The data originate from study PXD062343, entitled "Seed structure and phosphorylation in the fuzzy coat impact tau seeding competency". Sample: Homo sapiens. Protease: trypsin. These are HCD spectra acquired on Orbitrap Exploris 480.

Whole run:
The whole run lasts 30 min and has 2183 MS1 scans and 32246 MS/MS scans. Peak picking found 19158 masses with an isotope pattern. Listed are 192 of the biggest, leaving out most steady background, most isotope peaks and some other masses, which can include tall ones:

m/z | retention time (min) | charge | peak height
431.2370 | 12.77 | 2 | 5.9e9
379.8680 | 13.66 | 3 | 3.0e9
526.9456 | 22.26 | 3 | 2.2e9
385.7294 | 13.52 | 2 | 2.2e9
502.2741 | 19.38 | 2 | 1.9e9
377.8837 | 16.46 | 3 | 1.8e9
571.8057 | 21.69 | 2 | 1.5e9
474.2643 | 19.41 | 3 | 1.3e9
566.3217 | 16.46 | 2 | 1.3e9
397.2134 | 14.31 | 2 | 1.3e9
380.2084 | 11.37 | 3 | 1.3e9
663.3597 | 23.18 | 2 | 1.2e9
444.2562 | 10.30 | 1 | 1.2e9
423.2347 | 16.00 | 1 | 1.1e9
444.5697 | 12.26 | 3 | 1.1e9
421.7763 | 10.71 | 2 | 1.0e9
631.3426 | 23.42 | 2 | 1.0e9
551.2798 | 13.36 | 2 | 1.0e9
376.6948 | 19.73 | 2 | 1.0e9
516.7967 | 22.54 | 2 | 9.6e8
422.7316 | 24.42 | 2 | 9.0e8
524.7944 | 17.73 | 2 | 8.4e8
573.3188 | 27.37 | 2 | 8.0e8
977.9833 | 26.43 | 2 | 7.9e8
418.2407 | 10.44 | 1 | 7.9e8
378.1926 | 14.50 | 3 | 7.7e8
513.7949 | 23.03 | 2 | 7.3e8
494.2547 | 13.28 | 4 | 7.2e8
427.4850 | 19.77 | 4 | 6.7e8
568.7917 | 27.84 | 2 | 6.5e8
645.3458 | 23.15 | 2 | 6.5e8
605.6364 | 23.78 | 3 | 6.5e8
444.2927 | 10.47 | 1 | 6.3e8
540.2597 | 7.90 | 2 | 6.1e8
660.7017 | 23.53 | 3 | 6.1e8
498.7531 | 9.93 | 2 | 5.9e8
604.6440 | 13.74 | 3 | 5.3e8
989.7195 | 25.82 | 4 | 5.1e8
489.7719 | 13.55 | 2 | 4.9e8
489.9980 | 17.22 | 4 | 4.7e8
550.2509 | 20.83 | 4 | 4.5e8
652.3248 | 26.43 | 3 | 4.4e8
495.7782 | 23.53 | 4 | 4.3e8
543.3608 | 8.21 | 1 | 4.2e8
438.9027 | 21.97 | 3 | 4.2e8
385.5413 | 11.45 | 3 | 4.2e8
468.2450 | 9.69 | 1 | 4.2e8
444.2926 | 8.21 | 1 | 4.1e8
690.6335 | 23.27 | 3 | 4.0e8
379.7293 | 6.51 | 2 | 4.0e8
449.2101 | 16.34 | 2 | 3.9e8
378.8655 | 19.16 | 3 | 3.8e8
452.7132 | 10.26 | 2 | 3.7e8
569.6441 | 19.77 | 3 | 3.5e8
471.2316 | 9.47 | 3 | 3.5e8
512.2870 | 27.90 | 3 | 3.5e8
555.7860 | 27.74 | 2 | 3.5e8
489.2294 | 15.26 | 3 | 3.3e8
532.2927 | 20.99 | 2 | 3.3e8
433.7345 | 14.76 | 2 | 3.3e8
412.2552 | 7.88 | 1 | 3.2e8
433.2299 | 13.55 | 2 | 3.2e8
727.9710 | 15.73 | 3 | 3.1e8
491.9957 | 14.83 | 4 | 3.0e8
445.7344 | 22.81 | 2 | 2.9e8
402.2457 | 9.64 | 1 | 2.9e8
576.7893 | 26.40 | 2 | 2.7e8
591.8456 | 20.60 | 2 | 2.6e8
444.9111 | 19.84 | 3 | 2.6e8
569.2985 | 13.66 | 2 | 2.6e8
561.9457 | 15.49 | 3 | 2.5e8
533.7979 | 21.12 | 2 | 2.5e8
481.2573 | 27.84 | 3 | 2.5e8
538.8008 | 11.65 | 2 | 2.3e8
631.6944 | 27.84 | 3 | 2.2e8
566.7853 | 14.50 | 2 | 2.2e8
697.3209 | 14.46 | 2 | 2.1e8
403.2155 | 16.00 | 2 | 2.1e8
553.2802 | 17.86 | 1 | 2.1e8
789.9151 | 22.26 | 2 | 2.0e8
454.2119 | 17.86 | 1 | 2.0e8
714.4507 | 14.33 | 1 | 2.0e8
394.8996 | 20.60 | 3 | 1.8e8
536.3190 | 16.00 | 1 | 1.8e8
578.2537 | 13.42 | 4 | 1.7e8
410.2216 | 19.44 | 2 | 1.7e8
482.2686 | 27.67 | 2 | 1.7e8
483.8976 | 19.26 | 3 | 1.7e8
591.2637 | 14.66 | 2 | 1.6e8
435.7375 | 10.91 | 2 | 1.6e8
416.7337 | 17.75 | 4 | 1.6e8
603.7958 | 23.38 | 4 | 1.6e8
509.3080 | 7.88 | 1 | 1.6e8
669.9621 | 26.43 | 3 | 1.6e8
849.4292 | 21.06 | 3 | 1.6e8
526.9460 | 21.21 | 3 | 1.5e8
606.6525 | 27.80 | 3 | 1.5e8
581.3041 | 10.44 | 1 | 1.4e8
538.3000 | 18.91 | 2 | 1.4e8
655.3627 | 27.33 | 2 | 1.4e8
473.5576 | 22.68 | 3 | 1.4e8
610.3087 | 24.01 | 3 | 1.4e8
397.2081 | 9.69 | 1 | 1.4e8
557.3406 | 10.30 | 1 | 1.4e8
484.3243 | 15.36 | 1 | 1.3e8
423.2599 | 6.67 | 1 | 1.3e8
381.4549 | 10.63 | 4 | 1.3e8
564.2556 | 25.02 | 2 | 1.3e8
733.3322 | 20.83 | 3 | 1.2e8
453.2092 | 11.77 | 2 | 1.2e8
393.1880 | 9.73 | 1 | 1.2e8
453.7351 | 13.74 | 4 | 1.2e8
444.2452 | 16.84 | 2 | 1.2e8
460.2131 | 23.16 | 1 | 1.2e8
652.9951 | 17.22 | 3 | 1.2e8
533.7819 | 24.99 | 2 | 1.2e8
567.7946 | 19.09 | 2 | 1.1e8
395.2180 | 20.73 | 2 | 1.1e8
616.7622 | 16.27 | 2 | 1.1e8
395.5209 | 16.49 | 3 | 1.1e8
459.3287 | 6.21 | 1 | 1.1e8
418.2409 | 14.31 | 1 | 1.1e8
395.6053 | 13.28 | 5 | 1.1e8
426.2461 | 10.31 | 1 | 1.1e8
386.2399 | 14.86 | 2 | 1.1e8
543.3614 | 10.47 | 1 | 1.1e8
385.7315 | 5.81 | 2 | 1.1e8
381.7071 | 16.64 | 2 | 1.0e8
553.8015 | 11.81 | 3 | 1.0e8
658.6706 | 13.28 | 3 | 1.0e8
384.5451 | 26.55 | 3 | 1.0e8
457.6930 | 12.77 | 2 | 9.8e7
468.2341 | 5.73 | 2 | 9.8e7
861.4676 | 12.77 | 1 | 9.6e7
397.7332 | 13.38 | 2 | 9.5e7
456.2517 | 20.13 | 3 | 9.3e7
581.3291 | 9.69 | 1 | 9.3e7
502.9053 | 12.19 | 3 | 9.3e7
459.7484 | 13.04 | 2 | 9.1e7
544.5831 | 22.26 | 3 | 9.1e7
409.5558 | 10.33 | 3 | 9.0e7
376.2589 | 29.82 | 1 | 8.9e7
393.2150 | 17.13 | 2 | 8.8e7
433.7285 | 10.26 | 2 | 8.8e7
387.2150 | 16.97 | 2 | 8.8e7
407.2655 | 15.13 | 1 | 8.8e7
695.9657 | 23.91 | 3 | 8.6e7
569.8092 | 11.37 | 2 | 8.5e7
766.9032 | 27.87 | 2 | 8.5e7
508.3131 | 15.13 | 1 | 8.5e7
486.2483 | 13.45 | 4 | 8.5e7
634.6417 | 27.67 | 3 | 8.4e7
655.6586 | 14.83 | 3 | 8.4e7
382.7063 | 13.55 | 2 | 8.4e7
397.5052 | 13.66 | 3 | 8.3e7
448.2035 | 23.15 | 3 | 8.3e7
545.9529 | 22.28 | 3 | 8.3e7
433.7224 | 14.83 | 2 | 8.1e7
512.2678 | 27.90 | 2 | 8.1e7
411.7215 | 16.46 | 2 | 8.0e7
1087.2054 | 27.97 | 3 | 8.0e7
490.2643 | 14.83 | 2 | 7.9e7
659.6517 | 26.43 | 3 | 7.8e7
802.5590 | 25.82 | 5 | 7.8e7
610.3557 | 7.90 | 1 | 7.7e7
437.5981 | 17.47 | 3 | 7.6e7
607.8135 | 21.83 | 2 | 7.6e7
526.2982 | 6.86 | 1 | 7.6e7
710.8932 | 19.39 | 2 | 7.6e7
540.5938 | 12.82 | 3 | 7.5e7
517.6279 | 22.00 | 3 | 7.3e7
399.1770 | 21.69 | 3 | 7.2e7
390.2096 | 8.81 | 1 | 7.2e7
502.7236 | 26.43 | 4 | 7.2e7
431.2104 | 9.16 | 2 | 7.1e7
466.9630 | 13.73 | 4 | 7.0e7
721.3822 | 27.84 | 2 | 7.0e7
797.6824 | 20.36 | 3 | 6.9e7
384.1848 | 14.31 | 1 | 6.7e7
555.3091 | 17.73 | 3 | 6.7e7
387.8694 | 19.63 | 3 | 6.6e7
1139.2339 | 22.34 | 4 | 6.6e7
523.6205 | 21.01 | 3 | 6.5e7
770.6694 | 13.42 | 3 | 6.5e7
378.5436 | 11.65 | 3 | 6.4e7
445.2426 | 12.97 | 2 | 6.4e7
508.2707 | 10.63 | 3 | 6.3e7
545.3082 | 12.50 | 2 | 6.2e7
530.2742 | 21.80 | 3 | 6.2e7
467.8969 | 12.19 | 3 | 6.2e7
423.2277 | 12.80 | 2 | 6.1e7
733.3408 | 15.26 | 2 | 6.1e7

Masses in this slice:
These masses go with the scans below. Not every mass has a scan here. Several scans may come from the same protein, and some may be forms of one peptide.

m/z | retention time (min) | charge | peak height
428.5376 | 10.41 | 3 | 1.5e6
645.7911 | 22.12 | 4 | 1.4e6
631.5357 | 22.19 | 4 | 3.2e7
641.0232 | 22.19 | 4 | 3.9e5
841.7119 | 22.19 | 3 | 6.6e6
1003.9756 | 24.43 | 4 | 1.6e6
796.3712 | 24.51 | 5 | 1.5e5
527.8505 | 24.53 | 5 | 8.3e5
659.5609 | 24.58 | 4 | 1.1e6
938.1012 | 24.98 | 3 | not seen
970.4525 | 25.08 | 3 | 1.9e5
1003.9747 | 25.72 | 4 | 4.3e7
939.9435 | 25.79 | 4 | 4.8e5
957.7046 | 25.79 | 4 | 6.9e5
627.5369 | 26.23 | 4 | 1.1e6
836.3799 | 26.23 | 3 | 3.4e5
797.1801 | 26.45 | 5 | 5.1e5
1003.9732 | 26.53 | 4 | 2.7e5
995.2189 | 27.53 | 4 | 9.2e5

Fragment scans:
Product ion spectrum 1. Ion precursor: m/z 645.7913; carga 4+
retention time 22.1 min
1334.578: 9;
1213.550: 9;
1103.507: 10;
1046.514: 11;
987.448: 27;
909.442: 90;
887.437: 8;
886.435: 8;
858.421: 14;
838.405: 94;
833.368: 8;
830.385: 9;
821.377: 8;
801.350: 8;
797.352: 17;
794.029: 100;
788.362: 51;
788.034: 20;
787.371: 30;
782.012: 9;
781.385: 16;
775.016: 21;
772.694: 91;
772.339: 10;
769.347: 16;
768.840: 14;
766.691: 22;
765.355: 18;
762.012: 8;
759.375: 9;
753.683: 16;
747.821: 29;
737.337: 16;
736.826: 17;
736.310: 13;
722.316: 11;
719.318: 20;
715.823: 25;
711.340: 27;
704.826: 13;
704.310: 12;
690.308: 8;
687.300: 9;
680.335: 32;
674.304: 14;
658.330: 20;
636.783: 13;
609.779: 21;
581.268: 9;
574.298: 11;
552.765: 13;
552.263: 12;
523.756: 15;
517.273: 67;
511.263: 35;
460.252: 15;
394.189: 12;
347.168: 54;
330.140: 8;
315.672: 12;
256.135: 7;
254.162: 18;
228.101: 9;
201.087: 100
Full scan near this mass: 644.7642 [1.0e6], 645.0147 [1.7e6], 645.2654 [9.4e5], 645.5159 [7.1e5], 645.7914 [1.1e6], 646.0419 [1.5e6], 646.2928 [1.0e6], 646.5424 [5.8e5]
Sequence: AEPRQEFEVM(ox)ED(cam)HAGTYGLGDR
Confidence: very weak
Competing matches: AEPRQEFEVM(ox)E(cam)DHAGTYGLGDR - very weak; AEPRQEFEVM(ox)EDH(cam)AGTYGLGDR - very weak
Same sequence; the site is what is uncertain.
From: Microtubule-associated protein tau (MAPT, P10636), if the peptide is right
Fragment ions, taking the likeliest candidate: b2 201.087; int. PR 254.162; y3-17 330.140; y3 347.168; y4 460.252; int. EPRQ 511.263; y5 517.273; y10(2+) 523.756; y11(2+) 609.779; int. PRQEF 658.330; y12(2+) 674.304; y6 680.335; b6 711.340; y13-64(2+) 715.823; y13(2+) 747.821; y14-64(2+) 765.355; y7 781.385; int. PRQEFE 787.371; y20(3+) 794.029; y14(2+) 797.352; y8-17 821.377; y8 838.405; b7 858.421; y9 909.442; b8 987.448; y10 1046.514

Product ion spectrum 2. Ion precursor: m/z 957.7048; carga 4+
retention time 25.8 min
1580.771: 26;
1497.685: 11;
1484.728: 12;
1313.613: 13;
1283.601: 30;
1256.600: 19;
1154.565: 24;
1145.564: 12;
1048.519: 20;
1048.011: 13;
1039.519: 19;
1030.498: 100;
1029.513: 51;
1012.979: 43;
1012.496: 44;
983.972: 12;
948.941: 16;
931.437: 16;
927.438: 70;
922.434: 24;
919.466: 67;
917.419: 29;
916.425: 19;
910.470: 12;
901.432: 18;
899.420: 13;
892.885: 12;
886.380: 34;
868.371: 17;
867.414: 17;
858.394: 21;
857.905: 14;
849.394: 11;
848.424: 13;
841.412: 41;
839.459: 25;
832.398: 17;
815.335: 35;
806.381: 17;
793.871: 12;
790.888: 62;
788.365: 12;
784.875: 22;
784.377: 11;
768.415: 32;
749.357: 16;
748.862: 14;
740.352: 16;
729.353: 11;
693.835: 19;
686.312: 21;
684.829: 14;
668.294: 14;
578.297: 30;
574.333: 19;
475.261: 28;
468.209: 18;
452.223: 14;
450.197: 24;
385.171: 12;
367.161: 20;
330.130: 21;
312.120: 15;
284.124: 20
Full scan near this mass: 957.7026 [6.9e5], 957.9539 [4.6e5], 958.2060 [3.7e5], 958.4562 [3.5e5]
Sequence: AAAQPHTEIPEGTTAEEAGIGDTPSLEDEAAGHVTQAR
Confidence: strong
From: a variant or close relative of Microtubule-associated protein tau (MAPT, P10636)
Fragment ions: int. PEG 284.124; int. AEE-18 312.120; int. AEE 330.130; int. PEGT 385.171; y4 475.261; y5 574.333; int. PHTEI 578.297; b14-18(2+) 693.835; b15-18(2+) 729.353; y7 768.415; b8-18 788.365; y15(2+) 790.888; b16-18(2+) 793.871; b8 806.381; y16-18(2+) 832.398; y8 839.459; y16(2+) 841.412; b17-18(2+) 858.394; b17(2+) 867.414; b9 919.466; b19-18(2+) 922.434; y18(2+) 927.438; b19(2+) 931.437; y19(2+) 983.972; y20(2+) 1012.496; y10 1039.519; y21(2+) 1048.011; y21(2+) M+1 1048.519; b11 1145.564; y11 1154.565; y12 1283.601; y26(2+) 1313.613; y15 1580.771

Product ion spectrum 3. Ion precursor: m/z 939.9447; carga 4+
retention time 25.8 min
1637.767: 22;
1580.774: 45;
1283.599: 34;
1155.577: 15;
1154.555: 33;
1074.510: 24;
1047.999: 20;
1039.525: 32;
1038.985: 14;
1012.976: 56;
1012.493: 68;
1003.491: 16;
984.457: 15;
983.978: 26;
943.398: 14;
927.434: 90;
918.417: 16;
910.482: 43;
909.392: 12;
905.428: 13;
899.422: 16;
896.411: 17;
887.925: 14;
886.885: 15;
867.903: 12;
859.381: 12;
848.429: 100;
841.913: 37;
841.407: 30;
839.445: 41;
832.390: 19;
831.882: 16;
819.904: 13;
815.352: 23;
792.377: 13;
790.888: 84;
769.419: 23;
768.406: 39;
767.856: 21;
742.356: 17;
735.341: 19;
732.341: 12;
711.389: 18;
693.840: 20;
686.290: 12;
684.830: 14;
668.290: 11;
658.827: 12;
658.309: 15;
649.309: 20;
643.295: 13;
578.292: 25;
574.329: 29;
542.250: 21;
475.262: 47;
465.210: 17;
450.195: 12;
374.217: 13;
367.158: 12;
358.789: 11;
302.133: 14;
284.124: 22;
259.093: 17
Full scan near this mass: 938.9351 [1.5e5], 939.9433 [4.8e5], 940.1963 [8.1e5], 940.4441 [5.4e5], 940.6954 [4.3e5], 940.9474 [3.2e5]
Compared with scan 2, this peptide measures about 71.04 Da lighter. The two peak together, so the shorter may have broken off the longer in the ion source. Recurring here: scan 2's y12, y15, y15(2+), y16(2+), y18(2+), y19(2+), y20(2+) and y21(2+). Shifted by that mass, divided by the ion's charge: scan 2's b8 to 735.341 (b7 here), b9 to 848.429 (b8 here), b11 to 1074.510 (b10 here), b17(2+) to 831.882 (b16(2+) here).
Sequence: AAQPHTEIPEGTTAEEAGIGDTPSLEDEAAGHVTQAR
Confidence: very strong
From: a variant or close relative of Microtubule-associated protein tau (MAPT, P10636)
Fragment ions: int. EE 259.093; int. PEG 284.124; int. TAE 302.133; y3 374.217; int. PHTE 465.210; y4 475.262; y5 574.329; int. PHTEI 578.292; b13-18(2+) 658.309; b14-18(2+) 693.840; y6 711.389; b7 735.341; y14(2+) 742.356; y7 768.406; y15(2+) 790.888; b16(2+) 831.882; y16-18(2+) 832.390; y8 839.445; y16(2+) 841.407; y16(2+) M+1 841.913; b8 848.429; y9 910.482; y18-18(2+) 918.417; y18(2+) 927.434; y19(2+) 983.978; y20-18(2+) 1003.491; y20(2+) 1012.493; y21-18(2+) 1038.985; y10 1039.525; y21(2+) 1047.999; b10 1074.510; y11 1154.555; y12 1283.599; y15 1580.774

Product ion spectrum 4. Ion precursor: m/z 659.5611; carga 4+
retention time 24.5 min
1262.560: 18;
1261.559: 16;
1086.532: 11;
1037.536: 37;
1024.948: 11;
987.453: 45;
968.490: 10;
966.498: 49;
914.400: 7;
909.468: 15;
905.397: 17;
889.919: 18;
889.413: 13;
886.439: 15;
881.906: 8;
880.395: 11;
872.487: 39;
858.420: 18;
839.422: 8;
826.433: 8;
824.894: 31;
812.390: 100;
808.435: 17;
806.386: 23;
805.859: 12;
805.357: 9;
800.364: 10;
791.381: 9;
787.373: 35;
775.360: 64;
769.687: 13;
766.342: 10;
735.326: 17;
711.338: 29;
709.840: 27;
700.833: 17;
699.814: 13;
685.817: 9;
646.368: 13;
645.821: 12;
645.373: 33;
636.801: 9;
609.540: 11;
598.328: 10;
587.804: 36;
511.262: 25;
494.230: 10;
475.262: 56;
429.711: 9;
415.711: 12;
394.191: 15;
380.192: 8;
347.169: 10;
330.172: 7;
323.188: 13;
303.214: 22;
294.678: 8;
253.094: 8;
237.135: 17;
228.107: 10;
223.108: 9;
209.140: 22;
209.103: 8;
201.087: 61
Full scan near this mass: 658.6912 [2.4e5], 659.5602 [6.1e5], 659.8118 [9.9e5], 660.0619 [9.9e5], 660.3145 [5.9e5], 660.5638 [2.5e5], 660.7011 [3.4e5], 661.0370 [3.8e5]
Sequence: AEPRQEFEVMEDHAGTYGLGDRK
Confidence: very strong
From: Microtubule-associated protein tau (MAPT, P10636)
Fragment ions: b2 201.087; int. HA 209.103; int. DH 253.094; y5(2+) 294.678; y2 303.214; y6(2+) 323.188; b6-18(2+) 347.169; b7(2+) 429.711; y4 475.262; b8(2+) 494.230; int. EPRQ 511.262; y11(2+) 587.804; y21(4+) 609.540; y12-17(2+) 636.801; y6 645.373; y13-18(2+) 700.833; y13(2+) 709.840; b6 711.338; y14-18(2+) 766.342; y14(2+) 775.360; int. PRQEFE 787.373; y7 808.435; y21(3+) 812.390; y15(2+) 824.894; b7 858.420; y16-18(2+) 880.395; y16(2+) 889.413; y16(2+) M+1 889.919; b16-18(2+) 905.397; y8 909.468; b16(2+) 914.400; y9 966.498; b8 987.453; y10 1037.536; b9 1086.532

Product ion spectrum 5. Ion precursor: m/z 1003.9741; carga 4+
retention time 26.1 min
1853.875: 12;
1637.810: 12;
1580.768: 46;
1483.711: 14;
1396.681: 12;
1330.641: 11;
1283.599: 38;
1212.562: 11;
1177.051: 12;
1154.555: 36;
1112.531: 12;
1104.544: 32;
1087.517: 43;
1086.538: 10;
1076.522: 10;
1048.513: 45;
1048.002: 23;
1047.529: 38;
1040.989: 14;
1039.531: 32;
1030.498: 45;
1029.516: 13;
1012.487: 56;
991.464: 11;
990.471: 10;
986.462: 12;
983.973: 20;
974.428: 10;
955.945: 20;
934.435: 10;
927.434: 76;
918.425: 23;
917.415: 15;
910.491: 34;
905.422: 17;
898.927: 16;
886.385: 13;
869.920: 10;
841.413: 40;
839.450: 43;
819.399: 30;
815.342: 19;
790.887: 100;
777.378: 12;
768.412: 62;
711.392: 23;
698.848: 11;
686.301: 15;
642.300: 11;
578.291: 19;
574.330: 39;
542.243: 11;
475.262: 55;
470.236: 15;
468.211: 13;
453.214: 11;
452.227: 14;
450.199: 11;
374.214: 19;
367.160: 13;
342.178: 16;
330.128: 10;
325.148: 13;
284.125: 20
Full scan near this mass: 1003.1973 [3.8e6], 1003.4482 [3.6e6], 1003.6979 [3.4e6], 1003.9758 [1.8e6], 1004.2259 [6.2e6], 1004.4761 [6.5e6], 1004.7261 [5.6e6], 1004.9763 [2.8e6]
Sequence: not identified

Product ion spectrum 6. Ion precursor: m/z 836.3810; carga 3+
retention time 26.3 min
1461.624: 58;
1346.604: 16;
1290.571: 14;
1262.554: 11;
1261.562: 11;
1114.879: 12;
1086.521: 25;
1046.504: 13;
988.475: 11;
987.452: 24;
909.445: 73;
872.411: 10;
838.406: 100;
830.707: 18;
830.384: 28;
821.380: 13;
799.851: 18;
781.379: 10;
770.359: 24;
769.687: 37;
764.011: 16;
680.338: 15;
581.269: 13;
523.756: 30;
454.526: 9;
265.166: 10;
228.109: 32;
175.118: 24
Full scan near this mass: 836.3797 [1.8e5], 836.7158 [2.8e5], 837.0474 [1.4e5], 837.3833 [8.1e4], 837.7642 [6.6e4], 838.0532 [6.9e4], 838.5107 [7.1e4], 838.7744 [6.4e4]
Against scan 4, this peptide measures about 128.09 Da lighter. Recurring here: scan 4's b8 and b9. Shifted by that mass: scan 4's y2 to 175.118 (y1 here), y7 to 680.338 (y6 here), y8 to 781.379 (y7 here), y9 to 838.406 (y8 here), y10 to 909.445 (y9 here).
Sequence: AEPRQEFEVMEDHAGTYGLGDR
Confidence: strong
From: Microtubule-associated protein tau (MAPT, P10636)
Fragment ions: y1 175.118; y10(2+) 523.756; y11(2+) 581.269; y6 680.338; y20(3+) 769.687; y7 781.379; b13(2+) 799.851; y8-17 821.380; precursor-18(3+) 830.384; precursor-17(3+) 830.707; y8 838.406; y9 909.445; b8 987.452; y10 1046.504; b9 1086.521; y12 1290.571; b11 1346.604; b12 1461.624

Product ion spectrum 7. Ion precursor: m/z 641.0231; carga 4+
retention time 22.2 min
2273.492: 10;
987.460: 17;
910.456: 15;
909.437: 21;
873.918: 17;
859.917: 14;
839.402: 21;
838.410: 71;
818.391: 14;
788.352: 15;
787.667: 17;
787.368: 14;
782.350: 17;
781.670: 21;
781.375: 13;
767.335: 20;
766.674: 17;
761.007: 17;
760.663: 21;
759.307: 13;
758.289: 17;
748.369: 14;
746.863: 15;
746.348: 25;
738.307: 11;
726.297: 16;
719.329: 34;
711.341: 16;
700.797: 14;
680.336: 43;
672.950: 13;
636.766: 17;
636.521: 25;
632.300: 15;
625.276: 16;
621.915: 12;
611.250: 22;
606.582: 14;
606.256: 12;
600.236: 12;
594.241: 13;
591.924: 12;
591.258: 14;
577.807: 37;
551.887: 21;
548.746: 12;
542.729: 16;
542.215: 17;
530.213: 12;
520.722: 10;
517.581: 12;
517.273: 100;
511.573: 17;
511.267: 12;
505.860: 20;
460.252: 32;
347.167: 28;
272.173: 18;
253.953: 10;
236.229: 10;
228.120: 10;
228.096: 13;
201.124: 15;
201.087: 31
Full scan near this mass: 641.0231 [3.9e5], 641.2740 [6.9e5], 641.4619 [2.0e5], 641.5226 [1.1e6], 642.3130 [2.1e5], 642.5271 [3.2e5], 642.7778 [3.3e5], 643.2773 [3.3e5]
Against scan 6, this peptide measures about 53.94 Da heavier. Shared peaks include scan 6's b8, y6, y7, y8 and y9. Shifted by that mass, divided by the ion's charge: that scan's y20(3+) to 787.667.
Sequence: AEPRQEFEVM(ox)EDHAGTYGLGDR plus a calcium ion in place of two protons (+37.947 Da), site not determined
Confidence: strong
From: Microtubule-associated protein tau (MAPT, P10636)
Fragment ions: b2 201.087; y3 347.167; y4 460.252; y5 517.273; b15(3+) 594.241; y11(2+) 600.236; precursor-18(4+) 636.521; precursor-17(4+) 636.766; y6 680.336; b6 711.341; b12(2+) 758.289; y7 781.375; int. PRQEFE 787.368; y20(3+) 787.667; y8 838.410; y9 909.437; b8 987.460

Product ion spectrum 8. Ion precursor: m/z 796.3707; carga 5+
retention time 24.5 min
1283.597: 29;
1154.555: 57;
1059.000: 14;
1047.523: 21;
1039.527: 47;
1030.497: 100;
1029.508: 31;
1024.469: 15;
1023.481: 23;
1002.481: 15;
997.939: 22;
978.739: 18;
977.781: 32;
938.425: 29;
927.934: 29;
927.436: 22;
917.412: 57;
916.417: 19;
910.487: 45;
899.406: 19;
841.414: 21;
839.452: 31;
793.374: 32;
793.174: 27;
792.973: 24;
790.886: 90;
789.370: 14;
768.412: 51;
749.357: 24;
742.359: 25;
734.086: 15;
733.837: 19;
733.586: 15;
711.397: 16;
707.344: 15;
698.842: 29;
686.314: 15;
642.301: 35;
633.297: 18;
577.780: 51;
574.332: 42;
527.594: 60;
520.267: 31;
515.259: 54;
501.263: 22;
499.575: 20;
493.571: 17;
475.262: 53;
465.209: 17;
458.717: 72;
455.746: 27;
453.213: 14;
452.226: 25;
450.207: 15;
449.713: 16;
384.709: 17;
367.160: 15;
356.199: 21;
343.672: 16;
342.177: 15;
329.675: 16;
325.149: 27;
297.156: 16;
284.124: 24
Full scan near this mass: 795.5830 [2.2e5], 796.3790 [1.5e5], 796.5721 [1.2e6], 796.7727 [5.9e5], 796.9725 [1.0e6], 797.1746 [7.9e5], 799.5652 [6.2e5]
Against scan 2, this peptide measures about 150.03 Da heavier. Shared peaks include that scan's y5, y7, y8, y10, y11, y12, y15(2+) and y16(2+). Shifted by that mass, divided by the ion's charge: that scan's y19(2+) to 1059.000 (y21(2+) here).
Sequence: QAAAQPHTEIPEGTTAEEAGIGDTPSLEDEAAGHVTQAR and a sodium ion in place of a proton (+21.982 Da), position not fixed by the fragments
Confidence: strong
From: a variant or close relative of Microtubule-associated protein tau (MAPT, P10636)
Fragment ions: int. PEG 284.124; int. AQP 297.156; b4-17 325.149; b4 342.177; b7-18(2+) 343.672; y6(2+) 356.199; y7(2+) 384.709; b5-18 452.226; b5-17 453.213; y9(2+) 455.746; b9-18(2+) 458.717; int. PHTE 465.209; y4 475.262; b10-18(2+) 515.259; y10(2+) 520.267; y15(3+) 527.594; y5 574.332; y11(2+) 577.780; y12-18(2+) 633.297; y12(2+) 642.301; y13(2+) 698.842; b14-18(2+) 707.344; y6 711.397; y14(2+) 742.359; y7 768.412; y15(2+) 790.886; precursor-17(5+) 792.973; precursor-17(5+) M+1 793.174; precursor-17(5+) M+2 793.374; y8 839.452; y16(2+) 841.414; y9 910.487; b9-17 917.412; y18(2+) 938.425; y29(3+) 977.781; y20(2+) 1023.481; b10-18 1029.508; b10-17 1030.497; y10 1039.527; b10 1047.523; y21(2+) 1059.000; y11 1154.555; y12 1283.597

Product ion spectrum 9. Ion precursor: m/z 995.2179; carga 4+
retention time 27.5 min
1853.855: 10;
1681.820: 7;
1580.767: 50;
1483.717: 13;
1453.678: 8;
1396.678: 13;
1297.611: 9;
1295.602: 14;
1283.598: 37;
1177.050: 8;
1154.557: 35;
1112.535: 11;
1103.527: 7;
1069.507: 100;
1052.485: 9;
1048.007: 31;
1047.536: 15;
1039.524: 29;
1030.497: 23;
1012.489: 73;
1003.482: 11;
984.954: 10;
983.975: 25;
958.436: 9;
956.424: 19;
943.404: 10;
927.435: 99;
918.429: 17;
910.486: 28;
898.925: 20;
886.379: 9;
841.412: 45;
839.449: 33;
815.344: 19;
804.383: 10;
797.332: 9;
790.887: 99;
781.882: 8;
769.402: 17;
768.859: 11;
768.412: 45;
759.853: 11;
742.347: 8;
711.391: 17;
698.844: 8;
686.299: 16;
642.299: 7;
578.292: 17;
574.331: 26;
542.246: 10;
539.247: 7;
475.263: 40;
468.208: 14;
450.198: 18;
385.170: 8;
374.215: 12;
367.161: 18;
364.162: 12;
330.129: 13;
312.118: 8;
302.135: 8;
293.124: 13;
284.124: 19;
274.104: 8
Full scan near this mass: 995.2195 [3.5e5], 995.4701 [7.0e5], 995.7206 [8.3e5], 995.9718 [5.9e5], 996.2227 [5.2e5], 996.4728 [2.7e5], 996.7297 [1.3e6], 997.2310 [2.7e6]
Sequence: unidentified

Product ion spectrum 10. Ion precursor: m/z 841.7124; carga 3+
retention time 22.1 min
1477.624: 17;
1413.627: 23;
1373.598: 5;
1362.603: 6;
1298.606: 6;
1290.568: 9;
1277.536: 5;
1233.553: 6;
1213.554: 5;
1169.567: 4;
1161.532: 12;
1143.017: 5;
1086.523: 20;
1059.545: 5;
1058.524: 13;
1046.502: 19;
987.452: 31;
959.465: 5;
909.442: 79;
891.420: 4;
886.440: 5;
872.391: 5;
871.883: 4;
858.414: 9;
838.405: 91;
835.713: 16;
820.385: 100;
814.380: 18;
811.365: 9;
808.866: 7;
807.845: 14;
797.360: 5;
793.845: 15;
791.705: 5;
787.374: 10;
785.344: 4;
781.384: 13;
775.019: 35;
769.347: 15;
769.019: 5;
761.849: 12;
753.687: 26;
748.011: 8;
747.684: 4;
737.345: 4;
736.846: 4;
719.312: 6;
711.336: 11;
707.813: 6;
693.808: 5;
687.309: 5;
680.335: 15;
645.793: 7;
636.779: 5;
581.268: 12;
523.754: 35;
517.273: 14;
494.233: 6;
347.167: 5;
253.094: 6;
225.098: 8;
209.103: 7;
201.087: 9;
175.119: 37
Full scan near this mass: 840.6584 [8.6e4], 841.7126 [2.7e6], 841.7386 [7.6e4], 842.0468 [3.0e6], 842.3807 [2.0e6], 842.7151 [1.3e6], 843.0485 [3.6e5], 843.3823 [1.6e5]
Compared with scan 6, this peptide measures about 15.99 Da heavier. Recurring here: scan 6's y6, y7, y8, y9, y10, y10(2+), y11(2+) and y12. Shifted by that mass, divided by the ion's charge: that scan's b11 to 1362.603, b12 to 1477.624, b13(2+) to 807.845, y20(3+) to 775.019.
Sequence: AEPRQEFEVM(ox)EDHAGTYGLGDR
Confidence: very strong
From: Microtubule-associated protein tau (MAPT, P10636)
Fragment ions: y1 175.119; b2 201.087; int. HA 209.103; int. DH-28 225.098; int. DH 253.094; y3 347.167; b8(2+) 494.233; y5 517.273; y10(2+) 523.754; y11(2+) 581.268; y12-18(2+) 636.779; y12(2+) 645.793; y6 680.335; y13-64(2+) 687.309; b6 711.336; y13(2+) 719.312; y20(3+) 775.019; y7 781.384; int. PRQEFE 787.374; b13(2+) 807.845; precursor-64(3+) 820.385; precursor-18(3+) 835.713; y8 838.405; b7 858.414; b15(2+) 871.883; b15(2+) M+1 872.391; y9 909.442; a8 959.465; b8 987.452; y10 1046.502; a9 1058.524; b9 1086.523; y11 1161.532; b10 1233.553; y12 1290.568; b11-64 1298.606; b11 1362.603; b12-64 1413.627; b12 1477.624

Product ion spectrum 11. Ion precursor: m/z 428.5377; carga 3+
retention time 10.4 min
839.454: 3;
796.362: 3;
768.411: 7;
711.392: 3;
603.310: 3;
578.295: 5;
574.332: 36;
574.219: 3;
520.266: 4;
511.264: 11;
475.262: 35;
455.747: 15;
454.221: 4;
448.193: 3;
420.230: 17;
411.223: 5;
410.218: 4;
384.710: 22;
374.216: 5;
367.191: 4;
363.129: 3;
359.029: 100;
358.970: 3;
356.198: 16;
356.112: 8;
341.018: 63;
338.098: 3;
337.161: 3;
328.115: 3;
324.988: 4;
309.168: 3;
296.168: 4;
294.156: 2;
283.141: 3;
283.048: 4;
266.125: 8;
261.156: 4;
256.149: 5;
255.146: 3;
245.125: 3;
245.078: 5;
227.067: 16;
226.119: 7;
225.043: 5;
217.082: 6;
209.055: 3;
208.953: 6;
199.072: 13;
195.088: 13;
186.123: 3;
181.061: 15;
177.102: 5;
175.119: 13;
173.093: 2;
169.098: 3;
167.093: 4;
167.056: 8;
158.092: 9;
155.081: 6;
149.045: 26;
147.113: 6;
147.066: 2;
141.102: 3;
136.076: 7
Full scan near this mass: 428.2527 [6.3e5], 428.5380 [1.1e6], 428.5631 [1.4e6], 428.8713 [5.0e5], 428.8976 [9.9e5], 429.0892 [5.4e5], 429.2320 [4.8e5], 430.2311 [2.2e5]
Against scan 3, this peptide measures about 2473.16 Da lighter. Shared peaks include that scan's y3, y4, y5, y6, y7 and y8.
Sequence: EDEAAGHVTQAR
Confidence: very strong
From: a variant or close relative of Microtubule-associated protein tau (MAPT, P10636)
Fragment ions: y1-17 158.092; y1 175.119; a2 217.082; b2-18 227.067; b2 245.078; int. AGH 266.125; int. GHV 294.156; int. AAGH 337.161; b3-18 356.112; y6(2+) 356.198; y3 374.216; y7(2+) 384.710; y8-18(2+) 411.223; y8(2+) 420.230; y9(2+) 455.747; y4 475.262; y10-18(2+) 511.264; y10(2+) 520.266; y5 574.332; y6 711.392; y7 768.411; y8 839.454

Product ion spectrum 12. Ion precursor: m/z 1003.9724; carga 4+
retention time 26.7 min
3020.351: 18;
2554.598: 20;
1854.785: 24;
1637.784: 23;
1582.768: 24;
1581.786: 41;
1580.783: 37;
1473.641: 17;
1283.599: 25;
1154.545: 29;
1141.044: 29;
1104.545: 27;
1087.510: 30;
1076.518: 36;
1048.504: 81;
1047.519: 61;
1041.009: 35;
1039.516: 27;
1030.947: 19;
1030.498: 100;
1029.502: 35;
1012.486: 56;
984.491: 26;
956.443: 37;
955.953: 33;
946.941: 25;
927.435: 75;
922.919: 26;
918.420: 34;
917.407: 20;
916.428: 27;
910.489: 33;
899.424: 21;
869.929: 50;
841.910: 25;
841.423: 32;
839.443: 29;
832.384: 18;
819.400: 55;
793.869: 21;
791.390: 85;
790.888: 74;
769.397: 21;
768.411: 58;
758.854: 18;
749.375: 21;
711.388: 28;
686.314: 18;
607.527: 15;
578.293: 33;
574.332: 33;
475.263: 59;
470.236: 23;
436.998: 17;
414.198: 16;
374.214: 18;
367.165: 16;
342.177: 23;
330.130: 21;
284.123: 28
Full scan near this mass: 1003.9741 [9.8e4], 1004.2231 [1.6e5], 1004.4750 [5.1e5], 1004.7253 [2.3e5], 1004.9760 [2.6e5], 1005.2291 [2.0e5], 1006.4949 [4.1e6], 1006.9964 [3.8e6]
Against scan 8, this peptide measures about 35.04 Da heavier. Shared peaks include scan 8's y7, y8, y9, y10, y11, y12, y15(2+) and y16(2+). Moved by the same mass, divided by the ion's charge: that scan's y18(2+) to 955.953, y20(2+) to 1041.009, y21(2+) to 1076.518.
Sequence: QAAAQPHTEIPEGTTAEEAGIGD(cam)TPSLEDEAAGHVTQAR
Confidence: weak
From: a variant or close relative of Microtubule-associated protein tau (MAPT, P10636), if the peptide is right
Fragment ions: int. PEG 284.123; int. AEE 330.130; b4 342.177; y3 374.214; b5 470.236; y4 475.263; y5 574.332; int. PHTEI 578.293; y6 711.388; y7 768.411; y15(2+) 790.888; y15(2+) M+1 791.390; b16-17(2+) 793.869; y8 839.443; y16(2+) 841.423; y9 910.489; b9-18 916.428; b9-17 917.407; y17-18(2+) 918.420; b18-17(2+) 922.919; y17(2+) 927.435; y18-18(2+) 946.941; y18(2+) 955.953; y19(2+) 1012.486; b10-18 1029.502; b10-17 1030.498; y10 1039.516; y20(2+) 1041.009; b10 1047.519; y21(2+) 1076.518; y22(2+) 1141.044; y11 1154.545; y12 1283.599; y15 1580.783; y15 M+1 1581.786

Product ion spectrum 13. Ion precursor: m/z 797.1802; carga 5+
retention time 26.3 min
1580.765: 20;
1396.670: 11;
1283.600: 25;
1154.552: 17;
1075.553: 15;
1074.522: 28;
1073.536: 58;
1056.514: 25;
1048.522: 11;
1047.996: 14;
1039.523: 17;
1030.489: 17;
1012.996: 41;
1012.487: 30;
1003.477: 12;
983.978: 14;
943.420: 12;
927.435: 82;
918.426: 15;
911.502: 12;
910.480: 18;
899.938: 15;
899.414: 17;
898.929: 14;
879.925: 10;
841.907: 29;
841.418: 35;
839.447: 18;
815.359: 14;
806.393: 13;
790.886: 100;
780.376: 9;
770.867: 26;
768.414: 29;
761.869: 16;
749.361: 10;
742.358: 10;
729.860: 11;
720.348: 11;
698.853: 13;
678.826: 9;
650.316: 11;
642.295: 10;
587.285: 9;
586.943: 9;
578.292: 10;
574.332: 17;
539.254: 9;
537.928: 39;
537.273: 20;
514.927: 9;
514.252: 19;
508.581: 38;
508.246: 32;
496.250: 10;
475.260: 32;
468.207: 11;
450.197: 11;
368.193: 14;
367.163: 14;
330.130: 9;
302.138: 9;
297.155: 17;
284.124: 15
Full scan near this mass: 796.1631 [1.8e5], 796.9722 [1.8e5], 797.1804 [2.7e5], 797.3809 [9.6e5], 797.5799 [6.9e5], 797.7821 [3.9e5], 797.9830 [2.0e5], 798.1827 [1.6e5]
Against scan 8, the neutral mass is about 4.05 Da heavier. Recurring here: scan 8's y10, y11, y12, y12(2+), y13(2+), y14(2+), y15(2+) and y16(2+).
Sequence: (+26)-QAAAQPHTEIPEGTTAEEAGIGDTPSLEDEAAGHVTQAR
Confidence: strong
From: a variant or close relative of Microtubule-associated protein tau (MAPT, P10636)
Fragment ions: int. PEG 284.124; b3 297.155; int. AEE 330.130; b4 368.193; y4 475.260; b5 496.250; b10(2+) 537.273; y5 574.332; int. PHTEI 578.292; y12(2+) 642.295; b12(2+) 650.316; b13(2+) 678.826; y13(2+) 698.853; b14-18(2+) 720.348; y14(2+) 742.358; y7 768.414; b15-18(2+) 770.867; y15(2+) 790.886; b16-18(2+) 806.393; y8 839.447; y16(2+) 841.418; b17(2+) 879.925; y17(2+) 898.929; y9 910.480; y18-18(2+) 918.426; y18(2+) 927.435; b9-17 943.420; y19(2+) 983.978; y20-18(2+) 1003.477; y20(2+) 1012.487; y20(2+) M+1 1012.996; y10 1039.523; y21(2+) 1047.996; b10-17 1056.514; b10 1073.536; y11 1154.552; y12 1283.600; y13 1396.670; y15 1580.765

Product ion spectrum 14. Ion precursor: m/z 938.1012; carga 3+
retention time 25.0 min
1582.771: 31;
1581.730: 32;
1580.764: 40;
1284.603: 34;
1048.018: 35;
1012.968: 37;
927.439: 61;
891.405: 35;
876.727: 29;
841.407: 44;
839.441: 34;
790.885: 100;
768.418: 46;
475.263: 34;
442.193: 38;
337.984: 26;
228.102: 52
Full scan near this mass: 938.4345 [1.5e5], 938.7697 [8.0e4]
Relative to scan 3, this peptide measures about 944.47 Da lighter. The peaks in common include scan 3's y4, y7, y8, y15, y15(2+), y16(2+), y18(2+) and y21(2+).
Sequence: EGTTAEEAGIGDTPSLEDEAAGHVTQAR
Confidence: strong
From: a variant or close relative of Microtubule-associated protein tau (MAPT, P10636)
Fragment ions: b5-18 442.193; y4 475.263; y7 768.418; y15(2+) 790.885; y8 839.441; y16(2+) 841.407; y18(2+) 927.439; y21(2+) 1048.018; y15 1580.764

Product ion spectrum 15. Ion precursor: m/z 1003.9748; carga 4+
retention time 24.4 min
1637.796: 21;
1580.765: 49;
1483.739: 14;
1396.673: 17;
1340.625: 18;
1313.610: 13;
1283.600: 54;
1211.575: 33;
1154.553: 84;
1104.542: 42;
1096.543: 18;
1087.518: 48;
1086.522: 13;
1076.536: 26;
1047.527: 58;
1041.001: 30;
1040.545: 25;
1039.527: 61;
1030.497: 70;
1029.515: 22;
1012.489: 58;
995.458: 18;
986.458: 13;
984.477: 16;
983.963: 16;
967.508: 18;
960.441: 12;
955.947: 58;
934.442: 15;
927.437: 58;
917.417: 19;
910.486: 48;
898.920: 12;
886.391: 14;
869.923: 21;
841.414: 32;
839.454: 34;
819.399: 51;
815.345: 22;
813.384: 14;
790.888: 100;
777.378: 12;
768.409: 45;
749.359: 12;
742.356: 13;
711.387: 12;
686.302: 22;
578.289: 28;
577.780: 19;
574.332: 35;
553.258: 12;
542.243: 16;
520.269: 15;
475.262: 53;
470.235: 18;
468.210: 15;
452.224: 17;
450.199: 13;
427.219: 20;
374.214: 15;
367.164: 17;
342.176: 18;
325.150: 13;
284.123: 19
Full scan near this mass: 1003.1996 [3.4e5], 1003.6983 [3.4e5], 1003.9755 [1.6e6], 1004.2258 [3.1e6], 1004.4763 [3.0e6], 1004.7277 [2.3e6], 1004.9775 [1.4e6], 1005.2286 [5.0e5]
Against scan 13, this peptide measures about 31.01 Da heavier. Recurring here: scan 13's y10, y11, y12, y13, y14(2+), y15, y15(2+) and y16(2+).
Sequence: QAAAQPHTEIPEGTTAEEAGIGD(cam)TPSLEDEAAGHVTQAR
Confidence: moderate
From: a variant or close relative of Microtubule-associated protein tau (MAPT, P10636), if the peptide is right
Fragment ions: int. PEG 284.123; b4-17 325.150; b4 342.176; y3 374.214; int. PSLE 427.219; b5-18 452.224; b5 470.235; y4 475.262; y10(2+) 520.269; int. PSLED 542.243; y5 574.332; y11(2+) 577.780; y6 711.387; y14(2+) 742.356; y7 768.409; y15(2+) 790.888; y8 839.454; y16(2+) 841.414; y9 910.486; b9-17 917.417; y17(2+) 927.437; b9 934.442; y18(2+) 955.947; b20-18(2+) 986.458; b20(2+) 995.458; y19(2+) 1012.489; b10-18 1029.515; b10-17 1030.497; y10 1039.527; y20(2+) 1041.001; b10 1047.527; y21(2+) 1076.536; y11 1154.553; y12 1283.600; b13-17 1313.610; y13 1396.673; y14 1483.739; y15 1580.765

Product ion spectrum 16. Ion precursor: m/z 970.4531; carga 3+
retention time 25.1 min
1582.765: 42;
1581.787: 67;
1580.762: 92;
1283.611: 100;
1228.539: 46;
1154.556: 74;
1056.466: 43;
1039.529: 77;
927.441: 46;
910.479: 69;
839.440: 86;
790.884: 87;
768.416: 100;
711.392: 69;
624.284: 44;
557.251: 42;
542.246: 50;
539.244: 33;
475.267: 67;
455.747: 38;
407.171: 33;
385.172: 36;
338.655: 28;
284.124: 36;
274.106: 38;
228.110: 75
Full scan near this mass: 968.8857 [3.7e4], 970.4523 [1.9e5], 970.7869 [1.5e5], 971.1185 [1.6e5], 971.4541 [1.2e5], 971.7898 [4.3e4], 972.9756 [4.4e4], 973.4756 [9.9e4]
Relative to scan 14, this peptide measures about 97.06 Da heavier. Shared peaks include that scan's y4, y7, y8, y15, y15(2+) and y18(2+).
Sequence: PEGTTAEEAGIGDTPSLEDEAAGHVTQAR
Confidence: very strong
From: a variant or close relative of Microtubule-associated protein tau (MAPT, P10636)
Fragment ions: int. GDT 274.106; b3 284.124; b4 385.172; y9(2+) 455.747; y4 475.267; b6-18 539.244; int. PSLED 542.246; b6 557.251; y6 711.392; y7 768.416; y15(2+) 790.884; y8 839.440; y9 910.479; y18(2+) 927.441; y10 1039.529; b11 1056.466; y11 1154.556; b13 1228.539; y12 1283.611; y15 1580.762

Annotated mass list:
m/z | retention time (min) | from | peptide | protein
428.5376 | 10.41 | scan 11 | EDEAAGHVTQAR | a variant or close relative of MAPT
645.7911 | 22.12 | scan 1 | AEPRQEFEVM(ox)ED(cam)HAGTYGLGDR (only a guess) | MAPT, if the peptide is right
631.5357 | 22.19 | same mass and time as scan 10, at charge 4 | AEPRQEFEVM(ox)EDHAGTYGLGDR | MAPT
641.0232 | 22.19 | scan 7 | AEPRQEFEVM(ox)EDHAGTYGLGDR + a calcium ion in place of two protons (+37.947 Da) (site open) | MAPT
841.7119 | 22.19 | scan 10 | AEPRQEFEVM(ox)EDHAGTYGLGDR | MAPT
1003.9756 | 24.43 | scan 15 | QAAAQPHTEIPEGTTAEEAGIGD(cam)TPSLEDEAAGHVTQAR (uncertain) | a variant or close relative of MAPT, if the peptide is right
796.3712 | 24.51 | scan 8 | QAAAQPHTEIPEGTTAEEAGIGDTPSLEDEAAGHVTQAR with a sodium ion in place of a proton (+21.982 Da) (unlocalised) | a variant or close relative of MAPT
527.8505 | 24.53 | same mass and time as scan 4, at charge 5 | AEPRQEFEVMEDHAGTYGLGDRK | MAPT
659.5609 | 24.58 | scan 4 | AEPRQEFEVMEDHAGTYGLGDRK | MAPT
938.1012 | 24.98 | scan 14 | EGTTAEEAGIGDTPSLEDEAAGHVTQAR | a variant or close relative of MAPT
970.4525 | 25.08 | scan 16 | PEGTTAEEAGIGDTPSLEDEAAGHVTQAR | a variant or close relative of MAPT
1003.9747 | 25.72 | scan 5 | unlabelled | -
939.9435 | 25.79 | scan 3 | AAQPHTEIPEGTTAEEAGIGDTPSLEDEAAGHVTQAR | a variant or close relative of MAPT
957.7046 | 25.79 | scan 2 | AAAQPHTEIPEGTTAEEAGIGDTPSLEDEAAGHVTQAR | a variant or close relative of MAPT
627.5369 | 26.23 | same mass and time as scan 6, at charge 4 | AEPRQEFEVMEDHAGTYGLGDR | MAPT
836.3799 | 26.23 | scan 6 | AEPRQEFEVMEDHAGTYGLGDR | MAPT
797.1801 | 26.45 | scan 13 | (+26)-QAAAQPHTEIPEGTTAEEAGIGDTPSLEDEAAGHVTQAR | a variant or close relative of MAPT
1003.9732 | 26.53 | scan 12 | QAAAQPHTEIPEGTTAEEAGIGD(cam)TPSLEDEAAGHVTQAR (uncertain) | a variant or close relative of MAPT, if the peptide is right
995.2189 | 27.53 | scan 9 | unlabelled | -

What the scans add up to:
- Scans 2, 3, 4, 6, 7, 8, 10, 11, 13, 14 and 16: 8 peptides of Microtubule-associated protein tau (MAPT, P10636) or of its close relatives. Scans 1, 12 and 15 may belong here too.